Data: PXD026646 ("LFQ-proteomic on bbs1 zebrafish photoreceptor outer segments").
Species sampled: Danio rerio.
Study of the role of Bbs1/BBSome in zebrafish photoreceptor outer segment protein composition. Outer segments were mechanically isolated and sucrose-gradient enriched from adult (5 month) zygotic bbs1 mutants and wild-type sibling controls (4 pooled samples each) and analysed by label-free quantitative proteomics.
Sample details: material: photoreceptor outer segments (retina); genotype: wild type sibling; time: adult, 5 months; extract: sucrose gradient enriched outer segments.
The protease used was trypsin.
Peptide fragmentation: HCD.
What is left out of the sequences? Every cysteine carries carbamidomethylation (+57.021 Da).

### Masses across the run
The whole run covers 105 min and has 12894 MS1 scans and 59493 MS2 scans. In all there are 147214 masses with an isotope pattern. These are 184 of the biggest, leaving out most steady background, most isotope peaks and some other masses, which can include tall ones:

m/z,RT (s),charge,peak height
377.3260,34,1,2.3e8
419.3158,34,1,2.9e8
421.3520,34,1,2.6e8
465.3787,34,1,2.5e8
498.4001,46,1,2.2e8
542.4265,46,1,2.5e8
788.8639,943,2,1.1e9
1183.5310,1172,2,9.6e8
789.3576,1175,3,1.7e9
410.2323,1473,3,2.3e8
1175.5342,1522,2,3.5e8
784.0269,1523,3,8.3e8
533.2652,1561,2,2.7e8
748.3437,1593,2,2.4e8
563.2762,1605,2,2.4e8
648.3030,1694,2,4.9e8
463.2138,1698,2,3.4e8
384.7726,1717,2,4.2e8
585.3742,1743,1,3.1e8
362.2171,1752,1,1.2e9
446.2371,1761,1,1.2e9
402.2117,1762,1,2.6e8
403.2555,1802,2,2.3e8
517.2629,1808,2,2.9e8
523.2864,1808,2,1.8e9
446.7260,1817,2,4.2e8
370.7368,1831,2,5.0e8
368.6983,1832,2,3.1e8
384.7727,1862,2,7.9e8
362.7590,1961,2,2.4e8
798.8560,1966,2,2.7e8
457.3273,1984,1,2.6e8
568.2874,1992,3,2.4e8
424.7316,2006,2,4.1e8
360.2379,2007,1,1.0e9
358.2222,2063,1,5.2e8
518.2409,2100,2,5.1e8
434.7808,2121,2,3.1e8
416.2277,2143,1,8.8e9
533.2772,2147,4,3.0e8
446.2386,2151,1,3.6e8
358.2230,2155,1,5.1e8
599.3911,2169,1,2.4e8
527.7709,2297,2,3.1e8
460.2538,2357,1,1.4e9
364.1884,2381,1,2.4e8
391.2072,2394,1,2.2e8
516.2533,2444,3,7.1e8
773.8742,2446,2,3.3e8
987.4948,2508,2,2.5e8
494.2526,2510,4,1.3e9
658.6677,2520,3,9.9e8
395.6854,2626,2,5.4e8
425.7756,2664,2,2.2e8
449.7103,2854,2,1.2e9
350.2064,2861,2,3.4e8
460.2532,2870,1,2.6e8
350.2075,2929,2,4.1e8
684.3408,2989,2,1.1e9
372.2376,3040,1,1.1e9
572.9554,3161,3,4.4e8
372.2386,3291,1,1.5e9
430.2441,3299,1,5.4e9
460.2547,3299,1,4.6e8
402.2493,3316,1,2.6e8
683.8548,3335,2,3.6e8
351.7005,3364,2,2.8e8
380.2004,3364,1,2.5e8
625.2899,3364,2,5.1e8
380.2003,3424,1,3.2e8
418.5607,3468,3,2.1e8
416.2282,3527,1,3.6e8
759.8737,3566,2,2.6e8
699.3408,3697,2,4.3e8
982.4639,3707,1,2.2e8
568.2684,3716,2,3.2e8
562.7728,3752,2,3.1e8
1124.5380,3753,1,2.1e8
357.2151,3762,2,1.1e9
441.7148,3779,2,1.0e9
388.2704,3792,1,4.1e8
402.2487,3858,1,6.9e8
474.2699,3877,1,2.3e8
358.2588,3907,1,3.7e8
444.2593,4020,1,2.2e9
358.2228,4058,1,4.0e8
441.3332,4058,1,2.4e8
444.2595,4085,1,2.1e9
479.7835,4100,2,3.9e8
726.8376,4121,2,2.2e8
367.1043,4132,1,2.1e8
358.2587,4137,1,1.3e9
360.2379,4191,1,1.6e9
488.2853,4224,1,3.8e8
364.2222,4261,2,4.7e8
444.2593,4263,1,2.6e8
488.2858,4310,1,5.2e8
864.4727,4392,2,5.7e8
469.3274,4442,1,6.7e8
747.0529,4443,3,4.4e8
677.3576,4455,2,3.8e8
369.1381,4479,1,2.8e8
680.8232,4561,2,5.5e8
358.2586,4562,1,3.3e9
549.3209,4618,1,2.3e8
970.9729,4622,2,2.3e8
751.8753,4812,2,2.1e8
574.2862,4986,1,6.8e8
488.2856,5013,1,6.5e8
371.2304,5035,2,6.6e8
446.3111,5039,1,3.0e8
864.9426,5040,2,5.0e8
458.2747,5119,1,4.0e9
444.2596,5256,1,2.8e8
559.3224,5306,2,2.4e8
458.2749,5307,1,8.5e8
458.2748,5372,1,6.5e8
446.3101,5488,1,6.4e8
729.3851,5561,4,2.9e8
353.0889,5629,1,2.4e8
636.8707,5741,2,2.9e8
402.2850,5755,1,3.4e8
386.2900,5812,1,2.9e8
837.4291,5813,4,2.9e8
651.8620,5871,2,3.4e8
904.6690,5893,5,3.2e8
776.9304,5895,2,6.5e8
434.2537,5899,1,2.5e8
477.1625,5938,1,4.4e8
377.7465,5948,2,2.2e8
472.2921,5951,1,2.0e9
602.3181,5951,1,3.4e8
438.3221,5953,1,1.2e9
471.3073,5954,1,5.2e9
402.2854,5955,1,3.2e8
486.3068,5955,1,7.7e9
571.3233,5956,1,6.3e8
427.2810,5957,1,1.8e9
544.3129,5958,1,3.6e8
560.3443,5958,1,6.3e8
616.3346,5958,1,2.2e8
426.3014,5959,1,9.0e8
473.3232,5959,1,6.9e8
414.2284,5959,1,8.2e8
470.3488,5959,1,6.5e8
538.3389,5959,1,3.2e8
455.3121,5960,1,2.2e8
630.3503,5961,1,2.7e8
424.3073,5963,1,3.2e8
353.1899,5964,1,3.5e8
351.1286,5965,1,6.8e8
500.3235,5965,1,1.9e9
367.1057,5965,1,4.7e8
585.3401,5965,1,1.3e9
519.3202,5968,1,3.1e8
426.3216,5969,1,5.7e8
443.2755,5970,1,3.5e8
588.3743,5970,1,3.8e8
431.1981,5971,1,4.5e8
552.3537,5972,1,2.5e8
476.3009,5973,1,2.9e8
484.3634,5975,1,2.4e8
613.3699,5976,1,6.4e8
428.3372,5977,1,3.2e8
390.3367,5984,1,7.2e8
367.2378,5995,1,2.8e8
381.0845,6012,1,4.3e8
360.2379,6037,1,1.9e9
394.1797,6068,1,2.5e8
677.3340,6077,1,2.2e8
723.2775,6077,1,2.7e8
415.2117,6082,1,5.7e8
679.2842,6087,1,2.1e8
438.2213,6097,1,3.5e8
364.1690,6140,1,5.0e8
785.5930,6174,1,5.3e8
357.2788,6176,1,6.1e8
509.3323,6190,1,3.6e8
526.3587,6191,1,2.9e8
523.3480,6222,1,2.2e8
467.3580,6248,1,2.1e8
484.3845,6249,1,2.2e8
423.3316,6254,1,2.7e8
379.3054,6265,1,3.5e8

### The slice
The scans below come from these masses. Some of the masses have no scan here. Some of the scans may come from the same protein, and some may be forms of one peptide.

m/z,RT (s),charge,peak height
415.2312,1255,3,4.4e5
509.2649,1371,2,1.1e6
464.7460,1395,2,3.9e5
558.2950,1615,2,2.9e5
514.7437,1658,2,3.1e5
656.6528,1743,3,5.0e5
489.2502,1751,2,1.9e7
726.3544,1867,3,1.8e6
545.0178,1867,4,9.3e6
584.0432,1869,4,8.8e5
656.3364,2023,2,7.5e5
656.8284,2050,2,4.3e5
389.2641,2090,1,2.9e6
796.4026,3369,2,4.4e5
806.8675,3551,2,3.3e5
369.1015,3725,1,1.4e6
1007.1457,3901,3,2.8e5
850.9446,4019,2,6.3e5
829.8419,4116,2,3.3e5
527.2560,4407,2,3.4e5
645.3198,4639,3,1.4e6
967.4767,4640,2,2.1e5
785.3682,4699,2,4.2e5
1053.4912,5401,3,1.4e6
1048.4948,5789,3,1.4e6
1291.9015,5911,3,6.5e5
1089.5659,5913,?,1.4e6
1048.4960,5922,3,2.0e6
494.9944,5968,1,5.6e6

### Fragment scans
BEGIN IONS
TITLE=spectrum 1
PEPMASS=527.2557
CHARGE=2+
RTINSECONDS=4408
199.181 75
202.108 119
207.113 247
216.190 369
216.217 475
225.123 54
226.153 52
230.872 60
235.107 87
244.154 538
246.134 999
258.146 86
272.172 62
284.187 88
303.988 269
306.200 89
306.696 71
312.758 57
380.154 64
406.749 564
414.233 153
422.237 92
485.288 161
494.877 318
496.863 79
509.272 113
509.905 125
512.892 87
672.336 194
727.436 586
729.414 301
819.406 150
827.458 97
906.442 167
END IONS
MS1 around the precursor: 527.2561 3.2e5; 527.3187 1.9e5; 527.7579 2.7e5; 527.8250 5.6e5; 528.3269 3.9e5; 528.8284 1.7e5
Peak annotations: 207.113 is a2; 235.107 is b2; 246.134 is y4-18^2+; 258.146 is y2-17; 422.237 is y3; 509.272 is y4; 672.336 is y5; 819.406 is y6; 906.442 is y7
Candidates, best first:
#1 FSFYSFQK, 99%
Source protein: Neural cell adhesion molecule L1 (nrcama, A0A8M3AYL8)

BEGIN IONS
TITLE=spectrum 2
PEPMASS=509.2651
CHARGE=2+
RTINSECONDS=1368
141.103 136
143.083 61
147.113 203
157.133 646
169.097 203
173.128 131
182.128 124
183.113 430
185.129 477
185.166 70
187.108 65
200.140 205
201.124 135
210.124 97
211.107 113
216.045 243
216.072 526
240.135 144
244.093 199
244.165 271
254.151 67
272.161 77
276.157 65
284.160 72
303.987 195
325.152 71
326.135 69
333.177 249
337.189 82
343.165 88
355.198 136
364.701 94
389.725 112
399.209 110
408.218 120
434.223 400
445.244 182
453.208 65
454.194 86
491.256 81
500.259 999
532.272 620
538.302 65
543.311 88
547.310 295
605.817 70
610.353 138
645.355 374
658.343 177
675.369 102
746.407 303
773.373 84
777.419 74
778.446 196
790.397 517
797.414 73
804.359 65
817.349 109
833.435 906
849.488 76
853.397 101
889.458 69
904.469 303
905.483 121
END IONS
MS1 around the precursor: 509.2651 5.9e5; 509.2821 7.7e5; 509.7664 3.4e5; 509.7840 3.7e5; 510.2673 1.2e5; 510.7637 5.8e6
Peak annotations: 147.113 is y1; 200.140 is a2; 210.124 is b2-18; 211.107 is b2-17; 254.151 is LTG-18 internal; 272.161 is LTG internal; 276.157 is y2; 325.152 is b3-18; 326.135 is b3-17; 333.177 is y3; 343.165 is b3; 434.223 is y4; 445.244 is y8^2+; 453.208 is b4-18; 454.194 is b4-17; 500.259 is p-18^2+; 547.310 is y5; 658.343 is y6-17; 675.369 is y6; 773.373 is y7-17; 790.397 is y7; 853.397 is b8-18; 889.458 is y8
Candidates, best first:
#1 QVDQLTGEK, 99%
Source protein: Vimentin (vim, Q9YHX5)

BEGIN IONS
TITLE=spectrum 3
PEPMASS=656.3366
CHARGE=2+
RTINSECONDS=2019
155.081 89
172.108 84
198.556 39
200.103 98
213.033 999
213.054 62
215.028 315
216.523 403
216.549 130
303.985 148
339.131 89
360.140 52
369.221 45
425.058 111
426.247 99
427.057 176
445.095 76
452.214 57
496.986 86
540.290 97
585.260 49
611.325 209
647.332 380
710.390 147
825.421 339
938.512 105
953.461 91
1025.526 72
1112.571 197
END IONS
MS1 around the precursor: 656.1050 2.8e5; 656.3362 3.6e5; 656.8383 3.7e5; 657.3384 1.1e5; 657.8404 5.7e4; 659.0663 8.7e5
Peak annotations: 172.108 is a2; 200.103 is b2; 369.221 is y3; 426.247 is y4; 540.290 is y5; 611.325 is y6; 647.332 is p-18^2+; 710.390 is y7; 825.421 is y8; 938.512 is y9; 1025.526 is y10; 1112.571 is y11
Candidates, best first:
#1 QASSLDVANGPPR, 99%
Source protein: Chromosomal protein D1 (si:ch211-288g17.3, A3KPI6)

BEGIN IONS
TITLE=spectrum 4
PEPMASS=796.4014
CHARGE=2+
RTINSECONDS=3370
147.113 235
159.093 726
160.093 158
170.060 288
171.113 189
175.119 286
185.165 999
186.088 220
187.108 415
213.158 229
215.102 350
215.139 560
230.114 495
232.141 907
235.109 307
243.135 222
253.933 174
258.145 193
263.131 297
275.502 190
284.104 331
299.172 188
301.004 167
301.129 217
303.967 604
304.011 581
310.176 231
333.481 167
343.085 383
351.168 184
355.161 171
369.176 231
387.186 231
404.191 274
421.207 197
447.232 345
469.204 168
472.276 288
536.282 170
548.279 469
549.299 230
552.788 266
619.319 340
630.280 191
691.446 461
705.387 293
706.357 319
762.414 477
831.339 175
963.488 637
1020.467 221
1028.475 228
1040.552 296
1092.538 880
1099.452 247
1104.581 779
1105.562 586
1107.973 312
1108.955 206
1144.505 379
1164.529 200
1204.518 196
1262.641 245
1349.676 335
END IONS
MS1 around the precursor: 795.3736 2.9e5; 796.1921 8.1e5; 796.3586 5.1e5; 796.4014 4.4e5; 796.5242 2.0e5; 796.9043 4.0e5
Peak annotations: 147.113 is y1; 215.139 is a2; 243.135 is b2; 258.145 is LSG internal; 299.172 is GLQ internal; 310.176 is y2; 369.176 is b4-18; 387.186 is b4; 421.207 is y3-17; 705.387 is y6; 762.414 is y7; 963.488 is y9; 1092.538 is y10; 1262.641 is y12; 1349.676 is y13
Candidates, best first:
#1 ELSGLESNGPGLQYK, 99%
Source protein: Neural cell adhesion molecule L1 (nrcama, A0A8M3AYL8)

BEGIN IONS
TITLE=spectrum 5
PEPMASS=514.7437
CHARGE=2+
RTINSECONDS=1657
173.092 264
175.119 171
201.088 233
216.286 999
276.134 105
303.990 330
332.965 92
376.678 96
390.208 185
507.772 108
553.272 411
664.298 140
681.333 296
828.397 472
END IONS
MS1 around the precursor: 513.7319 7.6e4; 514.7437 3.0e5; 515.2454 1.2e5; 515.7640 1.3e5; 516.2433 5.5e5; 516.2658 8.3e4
Peak annotations: 173.092 is a2; 175.119 is y1; 201.088 is b2; 276.134 is FQ internal; 390.208 is y3; 553.272 is y4; 664.298 is y5-17; 681.333 is y5; 828.397 is y6
Candidates, best first:
#1 AEFQYSQR, 99%
Source protein: palmitoyl-protein hydrolase (abhd17ab, E7FGL4)

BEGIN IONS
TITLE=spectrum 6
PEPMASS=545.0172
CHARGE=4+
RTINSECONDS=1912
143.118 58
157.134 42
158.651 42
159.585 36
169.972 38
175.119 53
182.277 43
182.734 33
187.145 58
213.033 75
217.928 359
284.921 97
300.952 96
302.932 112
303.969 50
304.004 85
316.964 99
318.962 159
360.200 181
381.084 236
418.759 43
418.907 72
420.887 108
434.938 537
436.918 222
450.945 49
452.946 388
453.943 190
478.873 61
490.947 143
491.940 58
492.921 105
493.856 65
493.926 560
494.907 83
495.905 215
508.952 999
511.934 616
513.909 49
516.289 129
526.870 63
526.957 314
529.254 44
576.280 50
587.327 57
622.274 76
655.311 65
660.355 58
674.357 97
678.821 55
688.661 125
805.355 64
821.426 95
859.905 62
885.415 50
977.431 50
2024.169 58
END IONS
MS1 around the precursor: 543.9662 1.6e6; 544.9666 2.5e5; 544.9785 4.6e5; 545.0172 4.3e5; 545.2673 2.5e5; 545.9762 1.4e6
Peak annotations: 175.119 is y1; 187.145 is a2; 360.200 is y3; 516.289 is y5; 587.327 is y6; 674.357 is y7; 678.821 is b12^2+; 688.661 is y19^3+; 821.426 is y8; 859.905 is b16^2+
Candidates, best first:
#1 LTGHHETSNIHEFSAGVANR, 90%
Source protein: Glutamine synthetase (glula, Q7T2P7)

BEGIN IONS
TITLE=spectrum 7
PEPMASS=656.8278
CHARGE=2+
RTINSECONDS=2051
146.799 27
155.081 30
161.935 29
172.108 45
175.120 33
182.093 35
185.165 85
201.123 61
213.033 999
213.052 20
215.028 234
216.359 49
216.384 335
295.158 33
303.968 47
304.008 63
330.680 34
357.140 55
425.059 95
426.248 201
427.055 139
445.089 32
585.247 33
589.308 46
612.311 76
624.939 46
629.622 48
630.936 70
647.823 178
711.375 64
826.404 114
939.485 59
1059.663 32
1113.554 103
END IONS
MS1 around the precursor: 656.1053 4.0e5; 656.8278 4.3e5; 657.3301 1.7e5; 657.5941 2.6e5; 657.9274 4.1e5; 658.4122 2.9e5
Against scan 3, this peptide measures about 0.98 Da heavier. The peaks in common include scan 3's y4. Shifted by that mass: scan 3's y6 to 612.311, y7 to 711.375, y8 to 826.404, y9 to 939.485, y11 to 1113.554.
Peak annotations: 172.108 is a2; 175.120 is y1; 182.093 is b2-18; 357.140 is b4-17; 426.248 is y4; 585.247 is b6-17; 612.311 is y6; 647.823 is p-18^2+; 711.375 is y7; 826.404 is y8; 939.485 is y9; 1113.554 is y11
Candidates, best first:
#1 QASSLDVAN(deam)GPPR, 98%
Source protein: Chromosomal protein D1 (si:ch211-288g17.3, A3KPI6)

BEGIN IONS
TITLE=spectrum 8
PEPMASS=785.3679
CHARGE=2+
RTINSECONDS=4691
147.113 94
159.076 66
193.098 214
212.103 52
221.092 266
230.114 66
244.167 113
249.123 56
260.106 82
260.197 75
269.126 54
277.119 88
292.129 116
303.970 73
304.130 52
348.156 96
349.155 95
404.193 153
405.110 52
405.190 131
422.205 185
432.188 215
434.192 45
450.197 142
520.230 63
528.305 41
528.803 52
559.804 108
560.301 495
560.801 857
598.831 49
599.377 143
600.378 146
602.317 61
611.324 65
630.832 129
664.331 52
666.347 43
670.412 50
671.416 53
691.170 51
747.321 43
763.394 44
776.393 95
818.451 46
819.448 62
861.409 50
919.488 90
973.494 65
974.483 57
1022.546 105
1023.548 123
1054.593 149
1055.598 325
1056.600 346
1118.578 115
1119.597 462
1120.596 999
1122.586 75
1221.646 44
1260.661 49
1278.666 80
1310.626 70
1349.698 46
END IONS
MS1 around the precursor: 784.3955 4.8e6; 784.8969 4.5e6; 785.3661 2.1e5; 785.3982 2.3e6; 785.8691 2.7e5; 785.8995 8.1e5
Peak annotations: 147.113 is y1; 244.167 is y2; 260.106 is b2; 664.331 is y6; 763.394 is y7; 919.488 is y9; 1310.626 is y12
Candidates, best first:
#1 VCEDFGVVASFDPK, 65%
Source protein: Glutamine synthetase (glula, Q7T2P7), if the peptide is right

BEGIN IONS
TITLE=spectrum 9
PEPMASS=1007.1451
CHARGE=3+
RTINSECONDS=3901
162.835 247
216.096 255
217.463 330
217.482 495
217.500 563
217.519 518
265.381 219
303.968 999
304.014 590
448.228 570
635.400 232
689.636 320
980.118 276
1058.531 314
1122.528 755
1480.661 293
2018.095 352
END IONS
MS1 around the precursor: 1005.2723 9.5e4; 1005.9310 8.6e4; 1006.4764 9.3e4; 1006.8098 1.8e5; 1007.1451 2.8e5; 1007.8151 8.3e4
Peak annotations: 216.096 is b2; 448.228 is y3; 1058.531 is y9-64; 1122.528 is y9
Candidates, best first:
#1 TNPAKPDVNPSDVEVSGTSPDTM(ox)TISWR selected as M+2, 60%
Source protein: Neural cell adhesion molecule L1 (nrcama, A0A8M3AYL8), if the peptide is right

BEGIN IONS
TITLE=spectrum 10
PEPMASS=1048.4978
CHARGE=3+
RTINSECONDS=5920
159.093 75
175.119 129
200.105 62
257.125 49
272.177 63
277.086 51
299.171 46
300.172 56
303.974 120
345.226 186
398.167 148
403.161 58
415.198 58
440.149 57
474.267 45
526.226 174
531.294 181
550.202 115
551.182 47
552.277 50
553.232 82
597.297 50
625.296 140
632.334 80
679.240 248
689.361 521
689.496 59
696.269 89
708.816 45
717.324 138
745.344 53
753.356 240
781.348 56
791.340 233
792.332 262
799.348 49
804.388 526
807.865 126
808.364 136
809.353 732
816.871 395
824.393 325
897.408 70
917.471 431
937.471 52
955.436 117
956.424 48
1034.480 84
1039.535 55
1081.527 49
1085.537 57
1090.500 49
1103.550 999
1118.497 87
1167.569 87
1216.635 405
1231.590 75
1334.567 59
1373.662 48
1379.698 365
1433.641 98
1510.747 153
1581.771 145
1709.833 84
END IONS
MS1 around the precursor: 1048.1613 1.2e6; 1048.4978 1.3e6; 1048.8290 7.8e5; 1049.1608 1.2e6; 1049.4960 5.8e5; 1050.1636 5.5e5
Peak annotations: 159.093 is W immonium; 175.119 is y1; 200.105 is QA internal; 257.125 is b2; 272.177 is IW-28 internal; 277.086 is M(ox)E internal; 299.171 is VQA internal; 300.172 is IW internal; 345.226 is y3; 398.167 is PQGD internal; 403.161 is b3-17; 415.198 is WID internal; 440.149 is YM(ox)E internal; 474.267 is y4; 526.226 is PQGDQ internal; 531.294 is y5; 550.202 is b4-17; 552.277 is y10^2+; 553.232 is YM(ox)EL internal; 625.296 is PQGDQV internal; 632.334 is y6; 679.240 is b5-17; 689.361 is y7; 696.269 is b5; 791.340 is b6-18; 792.332 is b6-17; 804.388 is y8; 809.353 is b6; 917.471 is y9; 1085.537 is y10-18; 1103.550 is y10; 1167.569 is y21^2+; 1216.635 is y11; 1334.567 is b11; 1379.698 is y12; 1433.641 is b12; 1510.747 is y13; 1581.771 is y14; 1709.833 is y15
Candidates, best first:
#1 QQYM(ox)ELPQGDQVQAMYIWIDGTGEGLR selected as M+1, 99%
Source protein: Glutamine synthetase (glula, Q7T2P7)

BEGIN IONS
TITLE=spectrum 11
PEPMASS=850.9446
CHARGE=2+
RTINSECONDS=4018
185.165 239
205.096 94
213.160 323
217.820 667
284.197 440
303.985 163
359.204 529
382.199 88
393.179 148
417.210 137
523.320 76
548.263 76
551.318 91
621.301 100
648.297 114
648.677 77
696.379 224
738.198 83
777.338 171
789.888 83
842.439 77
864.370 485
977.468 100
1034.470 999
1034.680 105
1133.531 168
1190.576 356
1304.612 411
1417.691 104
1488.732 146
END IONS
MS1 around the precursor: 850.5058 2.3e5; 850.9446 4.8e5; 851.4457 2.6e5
Peak annotations: 185.165 is a2; 213.160 is b2; 284.197 is b3; 359.204 is y3; 551.318 is b6-17; 648.297 is y6; 777.338 is y7; 842.439 is p-17^2+; 864.370 is y8; 1034.470 is y10; 1190.576 is y12; 1304.612 is y13; 1417.691 is y14; 1488.732 is y15
Candidates, best first:
#1 VLALNGVGLSESSDPSR, 99%
Source protein: Neural cell adhesion molecule L1 (nrcama, A0A8M3AYL8)

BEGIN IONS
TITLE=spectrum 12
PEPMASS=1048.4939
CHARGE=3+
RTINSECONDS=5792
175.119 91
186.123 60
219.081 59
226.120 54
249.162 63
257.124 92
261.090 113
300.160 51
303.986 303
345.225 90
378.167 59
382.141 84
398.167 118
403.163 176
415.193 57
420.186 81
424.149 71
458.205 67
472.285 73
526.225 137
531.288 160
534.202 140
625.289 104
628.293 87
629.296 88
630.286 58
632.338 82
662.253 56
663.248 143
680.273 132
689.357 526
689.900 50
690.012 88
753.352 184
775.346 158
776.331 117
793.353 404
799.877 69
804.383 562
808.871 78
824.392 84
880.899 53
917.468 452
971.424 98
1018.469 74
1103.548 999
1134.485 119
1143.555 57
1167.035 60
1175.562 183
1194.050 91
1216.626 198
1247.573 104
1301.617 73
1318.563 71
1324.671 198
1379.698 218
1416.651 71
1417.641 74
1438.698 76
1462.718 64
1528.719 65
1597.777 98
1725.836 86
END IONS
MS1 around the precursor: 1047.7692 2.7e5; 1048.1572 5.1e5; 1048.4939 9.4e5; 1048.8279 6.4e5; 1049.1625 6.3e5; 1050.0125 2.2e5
Peak annotations: 175.119 is y1; 219.081 is AM(ox) internal; 226.120 is PQ internal; 257.124 is b2; 261.090 is ME internal; 345.225 is y3; 382.141 is AM(ox)Y internal; 398.167 is PQGD internal; 403.163 is b3-17; 420.186 is b3; 526.225 is PQGDQ internal; 531.288 is y5; 534.202 is b4-17; 632.338 is y6; 662.253 is b5-18; 663.248 is b5-17; 680.273 is b5; 689.357 is y7; 775.346 is b6-18; 776.331 is b6-17; 793.353 is b6; 804.383 is y8; 917.468 is y9; 1018.469 is b8; 1103.548 is y10; 1143.555 is y21-64^2+; 1167.035 is y21-17^2+; 1175.562 is y21^2+; 1216.626 is y11; 1318.563 is b11; 1379.698 is y12; 1417.641 is b12; 1597.777 is y14; 1725.836 is y15
Candidates, best first:
#1 QQYMELPQGDQVQAM(ox)YIWIDGTGEGLR selected as M+1, 99%
Source protein: Glutamine synthetase (glula, Q7T2P7)

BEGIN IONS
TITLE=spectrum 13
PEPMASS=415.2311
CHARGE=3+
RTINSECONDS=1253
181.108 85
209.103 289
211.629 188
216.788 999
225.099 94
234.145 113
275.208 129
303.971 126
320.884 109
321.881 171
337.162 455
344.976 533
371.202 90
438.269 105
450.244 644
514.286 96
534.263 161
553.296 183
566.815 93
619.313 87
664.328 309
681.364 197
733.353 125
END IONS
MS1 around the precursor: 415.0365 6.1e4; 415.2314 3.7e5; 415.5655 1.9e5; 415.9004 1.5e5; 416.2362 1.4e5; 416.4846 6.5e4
Peak annotations: 181.108 is a2; 209.103 is b2; 275.208 is y2; 337.162 is b3; 438.269 is y3; 450.244 is b4; 553.296 is y4; 664.328 is y5-17; 681.364 is y5
Candidates, best first:
#1 AHQIIQDYKK, 99%
Source protein: Sidoreflexin (sfxn1, Q6DC00)

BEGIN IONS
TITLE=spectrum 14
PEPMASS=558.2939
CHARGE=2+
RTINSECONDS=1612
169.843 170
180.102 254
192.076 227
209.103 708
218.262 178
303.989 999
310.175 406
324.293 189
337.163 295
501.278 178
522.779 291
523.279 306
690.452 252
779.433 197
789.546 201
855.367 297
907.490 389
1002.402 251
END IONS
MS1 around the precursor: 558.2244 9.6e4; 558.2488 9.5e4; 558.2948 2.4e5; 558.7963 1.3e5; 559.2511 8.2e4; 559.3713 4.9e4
Relative to scan 13, this peptide measures about 128.10 Da lighter. The peaks in common include that scan's b2 and b3. Shifted by that mass: that scan's y3 to 310.175 (y2 here).
Peak annotations: 209.103 is b2; 310.175 is y2; 337.163 is b3; 522.779 is y8^2+; 523.279 is y8^2+ M+1; 779.433 is y6; 907.490 is y7
Candidates, best first:
#1 AHQIIQDYK, 98%
Source protein: Sidoreflexin (sfxn1, Q6DC00)

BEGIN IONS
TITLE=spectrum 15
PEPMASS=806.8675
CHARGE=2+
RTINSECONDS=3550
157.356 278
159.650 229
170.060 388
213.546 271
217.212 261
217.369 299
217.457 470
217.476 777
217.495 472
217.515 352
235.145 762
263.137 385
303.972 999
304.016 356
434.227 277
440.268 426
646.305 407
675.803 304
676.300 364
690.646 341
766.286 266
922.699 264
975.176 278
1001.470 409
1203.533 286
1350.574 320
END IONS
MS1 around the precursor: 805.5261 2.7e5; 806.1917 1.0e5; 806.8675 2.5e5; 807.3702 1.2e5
Peak annotations: 235.145 is a2; 263.137 is b2; 434.227 is y4; 646.305 is y6; 675.803 is y12^2+; 676.300 is y12^2+ M+1; 1001.470 is y9; 1203.533 is y11
Candidates, best first:
#1 YVFDSAFHPDTGEK, 90%
Source protein: Sidoreflexin (sfxn1, Q6DC00)

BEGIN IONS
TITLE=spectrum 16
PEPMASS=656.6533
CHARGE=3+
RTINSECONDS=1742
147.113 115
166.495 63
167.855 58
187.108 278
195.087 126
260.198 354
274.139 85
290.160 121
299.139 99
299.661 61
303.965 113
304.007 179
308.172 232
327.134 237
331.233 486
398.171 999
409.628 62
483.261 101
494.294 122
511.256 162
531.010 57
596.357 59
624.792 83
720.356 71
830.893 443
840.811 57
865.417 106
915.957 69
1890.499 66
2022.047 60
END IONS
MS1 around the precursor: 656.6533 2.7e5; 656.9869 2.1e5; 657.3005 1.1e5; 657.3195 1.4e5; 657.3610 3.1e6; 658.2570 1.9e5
Peak annotations: 147.113 is y1; 195.087 is b2; 290.160 is b3-18; 308.172 is b3; 624.792 is y11^2+; 720.356 is b7; 830.893 is y15^2+; 915.957 is y17^2+
Candidates, best first:
#1 HGIPVTDENDNRLGESSK, 90%
Source protein: Sidoreflexin (sfxn1, Q6DC00)

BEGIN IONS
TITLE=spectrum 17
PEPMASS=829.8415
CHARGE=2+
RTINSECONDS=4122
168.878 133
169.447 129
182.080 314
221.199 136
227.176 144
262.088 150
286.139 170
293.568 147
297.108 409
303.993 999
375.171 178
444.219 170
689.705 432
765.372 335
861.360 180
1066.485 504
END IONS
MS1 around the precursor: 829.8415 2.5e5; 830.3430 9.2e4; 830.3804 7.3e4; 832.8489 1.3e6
Peak annotations: 182.080 is y1; 262.088 is b2; 297.108 is y2; 375.171 is b3; 861.360 is b7
Candidates, best first:
#1 TCLLDEEGDETVDY, 90%
Source protein: Glutamine synthetase (glula, Q7T2P7)

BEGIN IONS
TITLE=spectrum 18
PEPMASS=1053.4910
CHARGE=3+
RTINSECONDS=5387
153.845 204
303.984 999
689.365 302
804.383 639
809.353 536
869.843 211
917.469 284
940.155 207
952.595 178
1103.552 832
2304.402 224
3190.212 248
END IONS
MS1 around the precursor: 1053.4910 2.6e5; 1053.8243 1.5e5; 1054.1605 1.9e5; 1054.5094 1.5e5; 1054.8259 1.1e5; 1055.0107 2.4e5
Peak annotations: 689.365 is y7; 804.383 is y8; 809.353 is b6; 917.469 is y9; 1103.552 is y10
Candidates, best first:
#1 QQYM(ox)ELPQGDQVQAM(ox)YIWIDGTGEGLR, 60%
Source protein: Glutamine synthetase (glula, Q7T2P7), if the peptide is right

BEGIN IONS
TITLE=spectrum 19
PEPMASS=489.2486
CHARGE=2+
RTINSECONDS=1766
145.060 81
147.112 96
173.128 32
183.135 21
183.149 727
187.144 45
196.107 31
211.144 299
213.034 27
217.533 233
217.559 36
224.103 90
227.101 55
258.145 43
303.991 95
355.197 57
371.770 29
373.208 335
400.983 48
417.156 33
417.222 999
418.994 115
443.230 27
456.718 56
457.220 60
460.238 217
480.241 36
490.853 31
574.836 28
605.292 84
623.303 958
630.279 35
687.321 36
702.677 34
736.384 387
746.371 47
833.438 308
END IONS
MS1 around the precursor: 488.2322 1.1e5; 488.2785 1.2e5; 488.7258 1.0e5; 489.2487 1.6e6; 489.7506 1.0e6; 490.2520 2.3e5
Peak annotations: 145.060 is b2; 147.112 is y1; 355.197 is y3-18; 373.208 is y3; 417.222 is y8^2+; 460.238 is y4; 480.241 is p-18^2+; 605.292 is b7; 833.438 is y8
Candidates, best first:
#1 GSSSAKSEPK, 30%
Source protein: High mobility group protein B3b (hmgb3b, Q567G0), if the peptide is right

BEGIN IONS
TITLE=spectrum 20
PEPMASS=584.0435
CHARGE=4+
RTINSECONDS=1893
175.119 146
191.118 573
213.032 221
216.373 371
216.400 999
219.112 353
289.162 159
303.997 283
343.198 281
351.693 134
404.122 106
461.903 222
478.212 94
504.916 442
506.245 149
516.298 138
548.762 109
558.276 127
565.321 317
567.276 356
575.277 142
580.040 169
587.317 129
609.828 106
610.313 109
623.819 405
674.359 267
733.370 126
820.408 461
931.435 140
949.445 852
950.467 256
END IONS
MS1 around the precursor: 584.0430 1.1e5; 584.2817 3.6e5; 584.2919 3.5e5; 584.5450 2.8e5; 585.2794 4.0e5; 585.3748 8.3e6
Peak annotations: 175.119 is y1; 289.162 is y2; 351.693 is b6^2+; 461.903 is b12^3+; 504.916 is b13^3+; 558.276 is b10-18^2+; 565.321 is b5; 567.276 is b10^2+; 623.819 is b11^2+; 674.359 is y7; 950.467 is y9
Candidates, best first:
#1 RLTGHHETSNIHEFSAGVANR, 99%
Source protein: Glutamine synthetase (glula, Q7T2P7)
Further peaks fit a co-eluting peptide: AFESNIEETK (2+, m/z 584.28): 219.112 is b2; 506.245 is y4; 733.370 is y6; 820.408 is y7; 949.445 is y8

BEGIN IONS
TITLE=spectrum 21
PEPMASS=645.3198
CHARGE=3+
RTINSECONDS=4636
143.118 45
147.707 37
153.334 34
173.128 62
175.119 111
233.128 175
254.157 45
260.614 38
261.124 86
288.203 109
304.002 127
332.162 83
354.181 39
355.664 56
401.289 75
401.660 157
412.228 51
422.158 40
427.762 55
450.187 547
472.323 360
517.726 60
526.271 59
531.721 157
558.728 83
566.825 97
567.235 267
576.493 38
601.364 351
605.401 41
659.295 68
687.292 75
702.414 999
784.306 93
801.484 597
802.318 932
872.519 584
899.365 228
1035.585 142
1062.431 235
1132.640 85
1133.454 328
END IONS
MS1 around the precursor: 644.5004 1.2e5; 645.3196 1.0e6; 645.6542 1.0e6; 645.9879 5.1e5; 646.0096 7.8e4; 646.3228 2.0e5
Peak annotations: 175.119 is y1; 233.128 is PY-28 internal; 254.157 is b2; 261.124 is PY internal; 288.203 is y2; 332.162 is PYA internal; 401.289 is y3; 401.660 is b7^2+; 412.228 is b4; 427.762 is y8-18^2+; 450.187 is b8^2+; 472.323 is y4; 531.721 is b9^2+; 558.728 is b10-17^2+; 566.825 is y10^2+; 567.235 is b10^2+; 601.364 is y5; 659.295 is a6; 687.292 is b6; 702.414 is y6; 784.306 is b7-18; 801.484 is y7; 802.318 is b7; 872.519 is y8; 899.365 is b8; 1035.585 is y9; 1062.431 is b9; 1132.640 is y10; 1133.454 is b10
Candidates, best first:
#1 RPSAN(deam)CDPYAVTEALIR, 95%
Source protein: Glutamine synthetase (glula, Q7T2P7)

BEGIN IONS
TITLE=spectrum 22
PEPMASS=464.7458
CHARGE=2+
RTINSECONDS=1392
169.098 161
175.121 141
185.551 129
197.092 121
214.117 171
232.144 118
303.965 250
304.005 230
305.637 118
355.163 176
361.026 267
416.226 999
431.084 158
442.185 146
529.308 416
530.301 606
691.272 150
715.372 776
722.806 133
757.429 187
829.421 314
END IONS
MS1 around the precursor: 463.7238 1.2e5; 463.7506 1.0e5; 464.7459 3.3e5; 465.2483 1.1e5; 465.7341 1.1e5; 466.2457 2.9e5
Peak annotations: 175.121 is y1; 197.092 is b2-17; 214.117 is b2; 232.144 is y2; 416.226 is y4; 529.308 is y5; 715.372 is y7; 829.421 is y8
Candidates, best first:
#1 VNGELPSGR, 99%
Source protein: Neural cell adhesion molecule L1 (nrcama, A0A8M3AYL8)

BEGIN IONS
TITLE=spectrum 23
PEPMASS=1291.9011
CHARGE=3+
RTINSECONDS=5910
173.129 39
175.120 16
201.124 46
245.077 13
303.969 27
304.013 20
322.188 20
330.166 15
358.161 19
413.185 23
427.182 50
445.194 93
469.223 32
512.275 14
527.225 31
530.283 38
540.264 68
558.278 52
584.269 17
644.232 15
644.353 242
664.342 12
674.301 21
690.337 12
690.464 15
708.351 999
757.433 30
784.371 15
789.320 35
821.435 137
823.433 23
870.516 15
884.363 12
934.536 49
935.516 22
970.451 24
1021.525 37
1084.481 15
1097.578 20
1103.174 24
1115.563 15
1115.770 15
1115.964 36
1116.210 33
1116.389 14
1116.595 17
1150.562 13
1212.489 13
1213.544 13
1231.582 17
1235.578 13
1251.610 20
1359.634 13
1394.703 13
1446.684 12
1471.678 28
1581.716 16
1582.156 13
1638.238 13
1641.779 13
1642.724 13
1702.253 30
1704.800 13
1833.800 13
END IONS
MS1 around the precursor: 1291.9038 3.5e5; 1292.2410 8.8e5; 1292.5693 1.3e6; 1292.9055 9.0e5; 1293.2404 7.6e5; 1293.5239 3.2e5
Peak annotations: 173.129 is a2; 175.120 is y1; 201.124 is b2; 245.077 is ED internal; 322.188 is y2; 330.166 is b3; 358.161 is IED internal; 413.185 is PEW internal; 427.182 is b4-18; 445.194 is b4; 469.223 is y3; 527.225 is PEWN internal; 530.283 is a5; 540.264 is y4; 558.278 is b5; 644.353 is y6-64; 708.351 is y6; 757.433 is y7-64; 784.371 is b7; 789.320 is PEWNFD internal; 821.435 is y7; 870.516 is y8-64; 934.536 is y8; 970.451 is b8; 1084.481 is b9; 1097.578 is y9; 1213.544 is b10-18; 1231.582 is b10; 1359.634 is y11; 1446.684 is y12; 1704.800 is y15; 1833.800 is y16
Candidates, best first:
#1 SIEDLPEWNFDGSSTYQAEGSNSDM(ox)YLIPAAM(ox)FR, 99%
Source protein: Glutamine synthetase (glula, Q7T2P7)

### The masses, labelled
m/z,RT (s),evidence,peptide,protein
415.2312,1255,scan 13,AHQIIQDYKK,sfxn1
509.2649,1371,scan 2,QVDQLTGEK,vim
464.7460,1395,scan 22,VNGELPSGR,nrcama
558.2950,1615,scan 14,AHQIIQDYK,sfxn1
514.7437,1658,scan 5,AEFQYSQR,abhd17ab
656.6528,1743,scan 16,HGIPVTDENDNRLGESSK,sfxn1
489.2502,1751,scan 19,GSSSAKSEPK (only a guess),"hmgb3b, if the peptide is right"
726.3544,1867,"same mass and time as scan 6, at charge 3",LTGHHETSNIHEFSAGVANR,glula
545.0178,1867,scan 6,LTGHHETSNIHEFSAGVANR,glula
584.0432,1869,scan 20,RLTGHHETSNIHEFSAGVANR,glula
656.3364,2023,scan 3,QASSLDVANGPPR,si:ch211-288g17.3
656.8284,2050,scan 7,QASSLDVAN(deam)GPPR,si:ch211-288g17.3
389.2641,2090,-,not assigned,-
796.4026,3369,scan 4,ELSGLESNGPGLQYK,nrcama
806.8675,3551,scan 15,YVFDSAFHPDTGEK,sfxn1
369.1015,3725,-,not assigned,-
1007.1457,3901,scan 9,TNPAKPDVNPSDVEVSGTSPDTM(ox)TISWR selected as M+2 (uncertain),"nrcama, if the peptide is right"
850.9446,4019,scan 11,VLALNGVGLSESSDPSR,nrcama
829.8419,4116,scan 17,TCLLDEEGDETVDY,glula
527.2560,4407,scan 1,FSFYSFQK,nrcama
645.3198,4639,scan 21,RPSAN(deam)CDPYAVTEALIR,glula
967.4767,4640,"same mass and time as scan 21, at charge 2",RPSAN(deam)CDPYAVTEALIR,glula
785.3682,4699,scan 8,VCEDFGVVASFDPK (uncertain),"glula, if the peptide is right"
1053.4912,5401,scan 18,QQYM(ox)ELPQGDQVQAM(ox)YIWIDGTGEGLR (uncertain),"glula, if the peptide is right"
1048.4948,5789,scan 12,QQYMELPQGDQVQAM(ox)YIWIDGTGEGLR selected as M+1,glula
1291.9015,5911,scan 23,SIEDLPEWNFDGSSTYQAEGSNSDM(ox)YLIPAAM(ox)FR,glula
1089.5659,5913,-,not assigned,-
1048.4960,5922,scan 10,QQYM(ox)ELPQGDQVQAMYIWIDGTGEGLR selected as M+1,glula
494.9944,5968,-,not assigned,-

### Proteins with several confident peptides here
- Scans 1, 4, 11 and 22: 4 peptides of Neural cell adhesion molecule L1 (nrcama, A0A8M3AYL8). These scans cover residues 287-303, 700-716 and 748-762 of its 1304 residues. Scan 9 may belong here too.
- Scans 6, 10, 12, 17, 20, 21 and 23: 6 peptides of Glutamine synthetase (glula, Q7T2P7). These scans cover residues 15-41, 53-86, 299-319 and 341-371 of its 371 residues. Scans 8 and 18 may belong here too.
- Scans 13, 14, 15 and 16: 4 peptides of Sidoreflexin (sfxn1, Q6DC00). These scans cover residues 47-56, 73-86 and 203-220 of its 322 residues.